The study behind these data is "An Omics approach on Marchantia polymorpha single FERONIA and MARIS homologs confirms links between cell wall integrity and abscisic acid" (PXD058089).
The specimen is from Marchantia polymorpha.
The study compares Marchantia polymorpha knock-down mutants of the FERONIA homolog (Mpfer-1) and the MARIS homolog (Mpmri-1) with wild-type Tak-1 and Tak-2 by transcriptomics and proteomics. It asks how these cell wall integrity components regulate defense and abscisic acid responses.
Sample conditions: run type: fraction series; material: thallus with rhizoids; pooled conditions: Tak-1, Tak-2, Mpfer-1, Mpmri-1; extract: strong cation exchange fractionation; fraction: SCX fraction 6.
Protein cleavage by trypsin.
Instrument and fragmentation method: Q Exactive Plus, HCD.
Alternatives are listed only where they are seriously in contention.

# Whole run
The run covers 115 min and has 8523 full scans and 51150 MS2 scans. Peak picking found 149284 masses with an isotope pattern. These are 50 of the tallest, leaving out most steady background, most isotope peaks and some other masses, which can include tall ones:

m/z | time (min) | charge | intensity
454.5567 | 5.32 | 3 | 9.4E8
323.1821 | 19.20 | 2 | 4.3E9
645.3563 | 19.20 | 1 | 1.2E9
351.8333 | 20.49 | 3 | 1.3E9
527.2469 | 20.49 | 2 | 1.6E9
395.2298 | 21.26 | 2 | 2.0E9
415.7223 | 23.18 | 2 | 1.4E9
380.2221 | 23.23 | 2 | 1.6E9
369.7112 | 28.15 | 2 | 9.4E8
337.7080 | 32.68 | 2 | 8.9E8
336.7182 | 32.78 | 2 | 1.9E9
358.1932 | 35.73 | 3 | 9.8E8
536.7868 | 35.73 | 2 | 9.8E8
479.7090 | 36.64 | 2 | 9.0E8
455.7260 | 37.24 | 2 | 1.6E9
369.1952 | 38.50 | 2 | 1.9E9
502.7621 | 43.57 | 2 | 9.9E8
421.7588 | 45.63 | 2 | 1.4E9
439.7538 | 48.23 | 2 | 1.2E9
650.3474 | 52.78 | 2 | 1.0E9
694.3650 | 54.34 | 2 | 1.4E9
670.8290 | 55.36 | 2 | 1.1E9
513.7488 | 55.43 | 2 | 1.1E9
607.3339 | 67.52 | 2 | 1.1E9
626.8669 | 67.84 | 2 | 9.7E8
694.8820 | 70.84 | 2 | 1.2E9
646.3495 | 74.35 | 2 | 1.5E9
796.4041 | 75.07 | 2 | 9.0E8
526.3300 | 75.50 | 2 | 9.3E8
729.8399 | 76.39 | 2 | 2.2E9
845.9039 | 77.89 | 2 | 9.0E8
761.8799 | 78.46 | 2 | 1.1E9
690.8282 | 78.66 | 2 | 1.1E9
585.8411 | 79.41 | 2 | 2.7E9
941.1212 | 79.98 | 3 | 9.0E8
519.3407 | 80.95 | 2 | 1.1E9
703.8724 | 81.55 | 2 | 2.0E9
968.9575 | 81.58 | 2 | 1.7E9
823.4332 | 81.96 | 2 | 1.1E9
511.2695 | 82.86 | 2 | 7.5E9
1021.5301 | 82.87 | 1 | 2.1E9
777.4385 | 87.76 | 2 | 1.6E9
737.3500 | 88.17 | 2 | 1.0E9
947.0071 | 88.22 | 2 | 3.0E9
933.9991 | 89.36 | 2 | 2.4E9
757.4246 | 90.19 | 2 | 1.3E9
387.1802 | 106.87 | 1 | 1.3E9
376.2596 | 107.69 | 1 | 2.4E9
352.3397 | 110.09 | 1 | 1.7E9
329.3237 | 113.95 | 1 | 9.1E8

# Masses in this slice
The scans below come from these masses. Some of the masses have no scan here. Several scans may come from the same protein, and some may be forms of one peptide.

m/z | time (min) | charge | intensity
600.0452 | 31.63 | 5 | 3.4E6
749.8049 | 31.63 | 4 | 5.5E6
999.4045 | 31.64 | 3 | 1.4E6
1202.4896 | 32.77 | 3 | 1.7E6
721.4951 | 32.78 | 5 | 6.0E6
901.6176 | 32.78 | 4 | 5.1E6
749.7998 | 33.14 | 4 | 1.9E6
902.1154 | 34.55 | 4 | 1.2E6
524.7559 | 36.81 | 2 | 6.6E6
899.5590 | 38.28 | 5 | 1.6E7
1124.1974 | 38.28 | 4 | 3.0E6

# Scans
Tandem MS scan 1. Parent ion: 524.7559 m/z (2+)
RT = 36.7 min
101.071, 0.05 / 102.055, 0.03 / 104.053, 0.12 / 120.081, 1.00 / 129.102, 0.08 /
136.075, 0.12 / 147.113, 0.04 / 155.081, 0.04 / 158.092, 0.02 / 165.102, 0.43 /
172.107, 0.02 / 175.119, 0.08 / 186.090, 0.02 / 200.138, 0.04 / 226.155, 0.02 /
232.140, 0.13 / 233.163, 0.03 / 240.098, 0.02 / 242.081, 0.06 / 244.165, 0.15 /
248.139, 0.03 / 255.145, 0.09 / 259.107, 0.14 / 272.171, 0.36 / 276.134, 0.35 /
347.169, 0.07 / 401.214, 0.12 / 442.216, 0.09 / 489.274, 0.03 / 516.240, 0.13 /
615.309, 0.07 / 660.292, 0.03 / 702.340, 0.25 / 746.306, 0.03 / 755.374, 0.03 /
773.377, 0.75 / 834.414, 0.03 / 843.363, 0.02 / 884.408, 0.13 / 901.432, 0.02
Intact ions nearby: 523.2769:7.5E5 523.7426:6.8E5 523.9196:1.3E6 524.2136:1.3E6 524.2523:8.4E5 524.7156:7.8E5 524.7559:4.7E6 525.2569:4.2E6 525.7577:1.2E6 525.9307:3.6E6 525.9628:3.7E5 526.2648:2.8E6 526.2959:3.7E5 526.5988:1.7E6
Candidates:
#1 FQASVDEPR - confident
Peak annotations: 175.119 is y1, 272.171 is y2, 401.214 is y3, 516.240 is y4, 615.309 is y5, 702.340 is y6, 773.377 is y7, 901.432 is y8, 276.134 is b2, 347.169 is b3, 158.092 is y1-NH3, 255.145 is y2-NH3, 755.374 is y7-H2O, 884.408 is y8-NH3, 442.216 is y8-H2O++, 259.107 is b2-NH3, 248.139 is a2, 101.071 is imm(Q), 102.055 is imm(E), 120.081 is imm(F)

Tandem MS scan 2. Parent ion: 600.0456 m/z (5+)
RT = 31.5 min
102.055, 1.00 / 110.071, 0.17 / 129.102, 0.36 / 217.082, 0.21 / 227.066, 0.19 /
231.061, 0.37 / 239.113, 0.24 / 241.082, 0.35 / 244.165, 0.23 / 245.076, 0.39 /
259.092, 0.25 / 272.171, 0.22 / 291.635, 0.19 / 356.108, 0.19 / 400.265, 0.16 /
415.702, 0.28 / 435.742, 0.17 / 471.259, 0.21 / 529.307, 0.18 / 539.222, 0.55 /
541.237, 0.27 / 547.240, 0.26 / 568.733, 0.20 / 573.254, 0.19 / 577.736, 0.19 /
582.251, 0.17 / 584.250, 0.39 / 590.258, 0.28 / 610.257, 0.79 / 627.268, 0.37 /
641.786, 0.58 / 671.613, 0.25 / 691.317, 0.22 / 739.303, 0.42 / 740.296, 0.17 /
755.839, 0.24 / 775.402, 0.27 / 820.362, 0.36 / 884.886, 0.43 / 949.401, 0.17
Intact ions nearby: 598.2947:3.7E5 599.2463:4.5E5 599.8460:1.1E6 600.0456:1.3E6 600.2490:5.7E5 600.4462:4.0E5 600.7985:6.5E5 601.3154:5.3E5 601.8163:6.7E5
Candidates:
#1 THENGAEEDDEEEEVHAEDGDEEKPR isolated at M+1 - confident
Peak annotations: 272.171 is y2, 400.265 is y3, 529.307 is y4, 415.702 is y7++, 573.254 is y10++, 641.786 is y11++, 691.317 is y12++, 755.839 is y13++, 820.362 is y14++, 547.240 is y14+++, 884.886 is y15++, 590.258 is y15+++, 949.401 is y16++, 671.613 is y17+++, 239.113 is b2, 539.222 is b5, 610.257 is b6, 739.303 is b7, 217.082 is int. ED-CO, 227.066 is int. ED-H2O, 231.061 is int. DD, 241.082 is int. EE-H2O, 245.076 is int. ED, 259.092 is int. EE, 102.055 is imm(E), 110.071 is imm(H)

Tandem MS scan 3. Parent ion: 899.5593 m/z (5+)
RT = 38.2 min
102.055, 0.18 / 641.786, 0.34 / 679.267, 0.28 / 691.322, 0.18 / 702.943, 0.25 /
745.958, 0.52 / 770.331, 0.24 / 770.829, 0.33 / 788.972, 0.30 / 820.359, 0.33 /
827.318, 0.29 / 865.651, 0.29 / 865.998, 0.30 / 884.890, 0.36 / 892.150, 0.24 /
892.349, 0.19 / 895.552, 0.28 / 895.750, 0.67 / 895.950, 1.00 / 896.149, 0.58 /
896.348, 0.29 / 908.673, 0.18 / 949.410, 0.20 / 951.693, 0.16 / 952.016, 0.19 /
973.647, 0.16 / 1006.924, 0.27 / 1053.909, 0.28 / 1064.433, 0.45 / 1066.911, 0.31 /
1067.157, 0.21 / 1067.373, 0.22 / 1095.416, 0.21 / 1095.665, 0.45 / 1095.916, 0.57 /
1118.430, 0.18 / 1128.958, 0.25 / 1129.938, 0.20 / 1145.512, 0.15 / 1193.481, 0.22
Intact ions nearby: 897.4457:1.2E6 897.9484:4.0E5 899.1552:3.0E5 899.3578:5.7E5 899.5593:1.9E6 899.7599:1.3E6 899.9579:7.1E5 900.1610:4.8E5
Candidates:
#1 IDDEEHDNEEDRTHENGAEEDDEEEEVHAEDGDEEKPR isolated at M+2 - fairly confident
Peak annotations: 1145.512 is y10, 641.786 is y11++, 691.322 is y12++, 820.359 is y14++, 884.890 is y15++, 949.410 is y16++, 1006.924 is y17++, 1064.433 is y18++, 1128.958 is y19++, 1193.481 is y20++, 679.267 is b17+++, 1053.909 is b18++, 702.943 is b18+++, 1118.430 is b19++, 745.958 is b19+++, 788.972 is b20+++, 827.318 is b21+++, 865.651 is b22+++, 908.673 is b23+++, 951.693 is b24+++, 895.552 is prec-H2O^5, 895.750 is prec-NH3^5, 102.055 is imm(E), 895.950 is prec-NH3^5 M+1, 896.149 is prec-NH3^5 M+2, 896.348 is prec-NH3^5 M+3

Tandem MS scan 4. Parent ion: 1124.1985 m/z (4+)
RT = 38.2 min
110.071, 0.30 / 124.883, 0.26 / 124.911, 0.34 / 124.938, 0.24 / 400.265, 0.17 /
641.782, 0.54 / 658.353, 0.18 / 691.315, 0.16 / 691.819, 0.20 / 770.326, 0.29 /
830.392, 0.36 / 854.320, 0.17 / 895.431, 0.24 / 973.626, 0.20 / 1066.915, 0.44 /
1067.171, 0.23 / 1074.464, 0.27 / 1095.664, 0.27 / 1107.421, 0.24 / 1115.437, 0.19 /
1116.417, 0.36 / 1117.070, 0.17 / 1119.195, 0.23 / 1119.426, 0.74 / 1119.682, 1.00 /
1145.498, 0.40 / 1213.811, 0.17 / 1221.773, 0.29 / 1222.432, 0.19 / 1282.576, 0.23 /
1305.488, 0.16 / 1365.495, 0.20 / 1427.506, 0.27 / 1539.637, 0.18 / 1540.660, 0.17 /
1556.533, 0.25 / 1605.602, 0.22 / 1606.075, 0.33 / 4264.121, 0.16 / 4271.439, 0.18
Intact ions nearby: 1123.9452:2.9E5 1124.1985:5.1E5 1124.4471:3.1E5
Candidates:
#1 IDDEEHDNEEDRTHENGAEEDDEEEEVHAEDGDEEKPR isolated at M+2 - tentative
#2 IDDEEHDNEEDRTHEN(deam)GAEEDDEEEEVHAEDGDEEKPR isolated at M+1 - doubtful
The 1 Da shift has two readings: isotope or deamidation.
Peak annotations (top candidate): 400.265 is y3, 658.353 is y5, 830.392 is y7, 1074.464 is y9, 1145.498 is y10, 1282.576 is y11, 641.782 is y11++, 691.315 is y12++, 854.320 is b7, 1605.602 is b27++, 1116.417 is b28+++, 1305.488 is y23-H2O++, 1119.195 is prec-H2O++++, 1119.426 is prec-NH3++++, 110.071 is imm(H), 691.819 is y12++ M+1, 1119.682 is prec-NH3++++ M+1

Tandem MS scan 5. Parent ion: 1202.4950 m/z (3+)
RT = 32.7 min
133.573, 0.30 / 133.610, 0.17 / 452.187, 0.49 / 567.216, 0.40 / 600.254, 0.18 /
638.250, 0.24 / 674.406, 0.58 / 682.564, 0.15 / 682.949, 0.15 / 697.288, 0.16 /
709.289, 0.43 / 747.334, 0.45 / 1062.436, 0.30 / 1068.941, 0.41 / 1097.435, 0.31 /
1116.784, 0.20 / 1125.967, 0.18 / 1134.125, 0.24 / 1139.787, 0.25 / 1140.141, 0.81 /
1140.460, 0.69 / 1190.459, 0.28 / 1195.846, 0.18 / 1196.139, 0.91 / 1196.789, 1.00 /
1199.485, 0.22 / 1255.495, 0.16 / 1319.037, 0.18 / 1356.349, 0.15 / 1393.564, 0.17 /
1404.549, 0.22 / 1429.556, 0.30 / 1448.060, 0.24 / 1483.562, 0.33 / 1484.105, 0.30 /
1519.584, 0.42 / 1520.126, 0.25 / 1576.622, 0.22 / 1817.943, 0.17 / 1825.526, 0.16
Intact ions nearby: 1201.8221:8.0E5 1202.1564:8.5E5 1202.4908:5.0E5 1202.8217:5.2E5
Candidates:
#1 ADAGHDAASGDQQEDEEEQLNGHHAEDGEQNGSR isolated at M+2 - leaning
#2 ADAGHDAASGDQQEDEEEQLN(deam)GHHAEDGEQNGSR isolated at M+1 - doubtful
The 1 Da shift has two readings: isotope or deamidation.
Peak annotations (top candidate): 747.334 is y7, 1062.436 is y10, 1199.485 is y11, 600.254 is y11++, 1393.564 is y13, 697.288 is y13++, 1125.967 is y20++, 1190.459 is y21++, 1404.549 is y25++, 1448.060 is y26++, 1576.622 is y29++, 1139.787 is y32+++, 452.187 is b5, 567.216 is b6, 638.250 is b7, 709.289 is b8, 1097.435 is b21-NH3++, 1196.139 is prec-NH3+++

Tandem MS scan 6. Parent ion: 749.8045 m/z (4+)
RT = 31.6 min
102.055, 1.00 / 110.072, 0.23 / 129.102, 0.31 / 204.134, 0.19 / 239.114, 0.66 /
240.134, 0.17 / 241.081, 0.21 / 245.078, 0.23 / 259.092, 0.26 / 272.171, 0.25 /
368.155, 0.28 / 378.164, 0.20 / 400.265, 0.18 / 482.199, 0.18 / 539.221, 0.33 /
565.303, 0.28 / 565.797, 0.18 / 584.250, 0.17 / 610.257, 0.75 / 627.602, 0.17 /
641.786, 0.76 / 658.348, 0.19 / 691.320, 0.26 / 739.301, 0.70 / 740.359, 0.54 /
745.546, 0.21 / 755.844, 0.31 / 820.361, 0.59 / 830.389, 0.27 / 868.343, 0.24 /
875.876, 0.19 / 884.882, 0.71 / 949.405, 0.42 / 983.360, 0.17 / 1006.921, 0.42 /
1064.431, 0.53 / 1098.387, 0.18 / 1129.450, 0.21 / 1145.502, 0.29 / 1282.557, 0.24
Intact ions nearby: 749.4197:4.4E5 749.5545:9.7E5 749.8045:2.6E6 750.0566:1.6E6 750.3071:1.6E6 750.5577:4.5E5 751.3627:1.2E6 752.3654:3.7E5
Candidates:
#1 THENGAEEDDEEEEVHAEDGDEEKPR isolated at M+1 - confident
Peak annotations: 272.171 is y2, 400.265 is y3, 658.348 is y5, 1145.502 is y10, 1282.557 is y11, 641.786 is y11++, 691.320 is y12++, 755.844 is y13++, 820.361 is y14++, 884.882 is y15++, 949.405 is y16++, 1006.921 is y17++, 1064.431 is y18++, 239.114 is b2, 368.155 is b3, 482.199 is b4, 539.221 is b5, 610.257 is b6, 739.301 is b7, 868.343 is b8, 983.360 is b9, 1098.387 is b10, 875.876 is y15-H2O++, 241.081 is int. EE-H2O, 245.078 is int. ED, 259.092 is int. EE, 102.055 is imm(E), 110.072 is imm(H)

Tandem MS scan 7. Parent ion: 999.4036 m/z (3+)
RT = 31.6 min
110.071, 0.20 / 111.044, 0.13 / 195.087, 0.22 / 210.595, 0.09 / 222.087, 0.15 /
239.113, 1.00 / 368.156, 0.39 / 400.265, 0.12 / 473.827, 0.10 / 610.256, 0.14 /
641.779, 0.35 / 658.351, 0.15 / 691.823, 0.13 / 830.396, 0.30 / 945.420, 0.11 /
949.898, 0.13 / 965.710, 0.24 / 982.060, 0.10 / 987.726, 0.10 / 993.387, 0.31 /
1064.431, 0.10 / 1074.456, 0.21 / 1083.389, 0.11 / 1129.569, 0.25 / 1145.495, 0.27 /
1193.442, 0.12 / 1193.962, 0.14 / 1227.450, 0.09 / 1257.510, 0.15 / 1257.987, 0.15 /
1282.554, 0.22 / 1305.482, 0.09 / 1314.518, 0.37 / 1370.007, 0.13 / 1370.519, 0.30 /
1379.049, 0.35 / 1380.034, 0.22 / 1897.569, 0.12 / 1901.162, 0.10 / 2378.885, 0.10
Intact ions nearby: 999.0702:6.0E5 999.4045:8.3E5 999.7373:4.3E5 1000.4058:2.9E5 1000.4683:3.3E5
Candidates:
#1 THENGAEEDDEEEEVHAEDGDEEKPR isolated at M+1 - confident
Peak annotations: 400.265 is y3, 658.351 is y5, 830.396 is y7, 945.420 is y8, 1074.456 is y9, 1145.495 is y10, 1282.554 is y11, 641.779 is y11++, 1064.431 is y18++, 1257.510 is y22++, 1314.518 is y23++, 1379.049 is y24++, 239.113 is b2, 368.156 is b3, 610.256 is b6, 1227.450 is b11, 1083.389 is b19++, 1370.519 is y24-NH3++, 993.387 is prec-NH3+++, 110.071 is imm(H)

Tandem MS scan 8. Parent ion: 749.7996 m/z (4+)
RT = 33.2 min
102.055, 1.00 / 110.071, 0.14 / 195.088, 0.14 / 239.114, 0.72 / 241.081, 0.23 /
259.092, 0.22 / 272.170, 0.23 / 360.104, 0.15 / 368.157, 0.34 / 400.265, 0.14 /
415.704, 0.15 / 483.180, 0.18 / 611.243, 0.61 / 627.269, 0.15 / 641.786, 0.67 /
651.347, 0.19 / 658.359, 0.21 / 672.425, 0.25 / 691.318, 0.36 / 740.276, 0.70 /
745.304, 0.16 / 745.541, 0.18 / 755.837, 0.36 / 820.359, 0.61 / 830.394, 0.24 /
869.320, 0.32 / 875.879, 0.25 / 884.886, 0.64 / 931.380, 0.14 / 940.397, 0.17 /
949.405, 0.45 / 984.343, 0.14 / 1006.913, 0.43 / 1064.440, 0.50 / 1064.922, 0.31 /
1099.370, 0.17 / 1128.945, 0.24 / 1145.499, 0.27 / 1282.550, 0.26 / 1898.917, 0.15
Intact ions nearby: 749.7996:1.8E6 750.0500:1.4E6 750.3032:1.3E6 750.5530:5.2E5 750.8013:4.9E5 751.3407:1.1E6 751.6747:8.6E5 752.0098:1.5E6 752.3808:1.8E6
Candidates:
#1 THEN(deam)GAEEDDEEEEVHAEDGDEEKPR - confident
Peak annotations: 272.170 is y2, 400.265 is y3, 658.359 is y5, 830.394 is y7, 415.704 is y7++, 1145.499 is y10, 1282.550 is y11, 641.786 is y11++, 691.318 is y12++, 755.837 is y13++, 820.359 is y14++, 884.886 is y15++, 949.405 is y16++, 1006.913 is y17++, 1064.440 is y18++, 1128.945 is y19++, 239.114 is b2, 368.157 is b3, 483.180 is b4, 611.243 is b6, 740.276 is b7, 869.320 is b8, 984.343 is b9, 1099.370 is b10, 875.879 is y15-H2O++, 940.397 is y16-H2O++, 745.304 is prec-H2O++++, 745.541 is prec-NH3++++, 241.081 is int. EE-H2O, 259.092 is int. EE, 360.104 is int. EDD, 102.055 is imm(E), 110.071 is imm(H)

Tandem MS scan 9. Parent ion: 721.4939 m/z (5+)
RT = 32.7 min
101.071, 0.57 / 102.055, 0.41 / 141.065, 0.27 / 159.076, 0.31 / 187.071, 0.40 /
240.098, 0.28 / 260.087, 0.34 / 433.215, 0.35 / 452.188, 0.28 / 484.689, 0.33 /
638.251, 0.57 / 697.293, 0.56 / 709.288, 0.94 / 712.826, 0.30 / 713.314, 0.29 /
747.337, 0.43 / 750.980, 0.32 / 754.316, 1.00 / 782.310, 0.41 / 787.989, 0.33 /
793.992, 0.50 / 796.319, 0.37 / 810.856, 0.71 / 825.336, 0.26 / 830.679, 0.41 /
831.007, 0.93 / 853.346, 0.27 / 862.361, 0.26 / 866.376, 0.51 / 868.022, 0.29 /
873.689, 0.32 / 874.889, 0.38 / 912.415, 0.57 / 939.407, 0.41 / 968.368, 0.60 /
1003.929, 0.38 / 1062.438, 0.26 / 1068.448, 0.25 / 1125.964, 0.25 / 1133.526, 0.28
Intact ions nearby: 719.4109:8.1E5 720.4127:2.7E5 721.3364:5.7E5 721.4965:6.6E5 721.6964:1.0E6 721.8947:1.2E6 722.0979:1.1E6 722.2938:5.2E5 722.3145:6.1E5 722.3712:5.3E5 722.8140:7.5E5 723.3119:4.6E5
Candidates:
#1 ADAGHDAASGDQQEDEEEQLNGHHAEDGEQNGSR - confident
Peak annotations: 433.215 is y4, 747.337 is y7, 862.361 is y8, 1062.438 is y10, 697.293 is y13++, 754.316 is y14++, 810.856 is y15++, 874.889 is y16++, 939.407 is y17++, 1003.929 is y18++, 1068.448 is y19++, 1125.964 is y20++, 750.980 is y20+++, 793.992 is y21+++, 187.071 is b2, 452.188 is b5, 638.251 is b7, 709.288 is b8, 796.319 is b9, 853.346 is b10, 968.368 is b11, 484.689 is b11++, 866.376 is y16-NH3++, 240.098 is b3-H2O, 159.076 is a2, 260.087 is int. SGD, 101.071 is imm(Q), 102.055 is imm(E)

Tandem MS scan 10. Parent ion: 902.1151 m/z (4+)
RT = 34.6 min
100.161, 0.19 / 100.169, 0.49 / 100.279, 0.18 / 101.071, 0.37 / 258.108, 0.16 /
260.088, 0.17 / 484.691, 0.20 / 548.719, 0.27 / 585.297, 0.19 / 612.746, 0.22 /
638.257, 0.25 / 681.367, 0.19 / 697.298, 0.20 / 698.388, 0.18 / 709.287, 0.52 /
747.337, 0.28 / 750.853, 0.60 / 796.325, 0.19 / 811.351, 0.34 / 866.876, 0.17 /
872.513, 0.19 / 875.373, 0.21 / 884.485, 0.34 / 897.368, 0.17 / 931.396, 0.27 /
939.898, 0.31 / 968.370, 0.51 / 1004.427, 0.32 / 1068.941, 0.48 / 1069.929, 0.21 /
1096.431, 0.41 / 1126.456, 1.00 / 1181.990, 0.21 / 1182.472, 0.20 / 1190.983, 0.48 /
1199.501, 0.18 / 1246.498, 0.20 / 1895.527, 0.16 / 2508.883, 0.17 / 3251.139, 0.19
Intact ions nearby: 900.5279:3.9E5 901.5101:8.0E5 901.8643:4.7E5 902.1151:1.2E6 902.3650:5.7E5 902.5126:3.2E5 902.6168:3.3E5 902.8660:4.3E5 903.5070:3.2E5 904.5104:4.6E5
Candidates:
#1 ADAGHDAASGDQQEDEEEQLN(deam)GHHAEDGEQNGSR isolated at M+1 - fairly confident
Peak annotations: 747.337 is y7, 1199.501 is y11, 697.298 is y13++, 811.351 is y15++, 875.373 is y16++, 939.898 is y17++, 1004.427 is y18++, 1068.941 is y19++, 1126.456 is y20++, 1190.983 is y21++, 258.108 is b3, 638.257 is b7, 709.287 is b8, 796.325 is b9, 968.370 is b11, 484.691 is b11++, 1096.431 is b12, 548.719 is b12++, 612.746 is b13++, 1182.472 is y11-NH3, 866.876 is y16-NH3++, 931.396 is y17-NH3++, 1181.990 is y21-H2O++, 1246.498 is y22-NH3++, 897.368 is prec-H2O++++, 260.088 is int. SGD, 101.071 is imm(Q)

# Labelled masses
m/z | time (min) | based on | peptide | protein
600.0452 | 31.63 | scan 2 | THENGAEEDDEEEEVHAEDGDEEKPR isolated at M+1 | Hypervirulence associated protein TUDOR domain-containing protein (A0A176WF44)
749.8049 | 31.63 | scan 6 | THENGAEEDDEEEEVHAEDGDEEKPR isolated at M+1 | Hypervirulence associated protein TUDOR domain-containing protein (A0A176WF44)
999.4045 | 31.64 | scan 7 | THENGAEEDDEEEEVHAEDGDEEKPR isolated at M+1 | Hypervirulence associated protein TUDOR domain-containing protein (A0A176WF44)
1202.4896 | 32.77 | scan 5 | ADAGHDAASGDQQEDEEEQLNGHHAEDGEQNGSR isolated at M+2 (uncertain) | Hypervirulence associated protein TUDOR domain-containing protein (A0A176WF44)
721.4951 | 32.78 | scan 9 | ADAGHDAASGDQQEDEEEQLNGHHAEDGEQNGSR | Hypervirulence associated protein TUDOR domain-containing protein (A0A176WF44)
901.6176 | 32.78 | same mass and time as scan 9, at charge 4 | ADAGHDAASGDQQEDEEEQLNGHHAEDGEQNGSR | Hypervirulence associated protein TUDOR domain-containing protein (A0A176WF44)
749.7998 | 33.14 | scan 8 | THEN(deam)GAEEDDEEEEVHAEDGDEEKPR | Hypervirulence associated protein TUDOR domain-containing protein (A0A176WF44)
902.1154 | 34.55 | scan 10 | ADAGHDAASGDQQEDEEEQLN(deam)GHHAEDGEQNGSR isolated at M+1 | Hypervirulence associated protein TUDOR domain-containing protein (A0A176WF44)
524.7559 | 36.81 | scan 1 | FQASVDEPR | Hypervirulence associated protein TUDOR domain-containing protein (A0A176WF44)
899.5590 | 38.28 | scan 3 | IDDEEHDNEEDRTHENGAEEDDEEEEVHAEDGDEEKPR isolated at M+2 | Hypervirulence associated protein TUDOR domain-containing protein (A0A176WF44)
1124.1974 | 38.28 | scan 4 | IDDEEHDNEEDRTHENGAEEDDEEEEVHAEDGDEEKPR isolated at M+2 (only a guess) | Hypervirulence associated protein TUDOR domain-containing protein (A0A176WF44), if the peptide is right

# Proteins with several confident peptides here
- Scans 1, 2, 3, 5, 6, 7, 8, 9 and 10: 4 peptides of Hypervirulence associated protein TUDOR domain-containing protein (AXG93_1962s1100, A0A176WF44). These scans cover residues 62-70 and 92-163 of its 246 residues. Scan 4 may belong here too.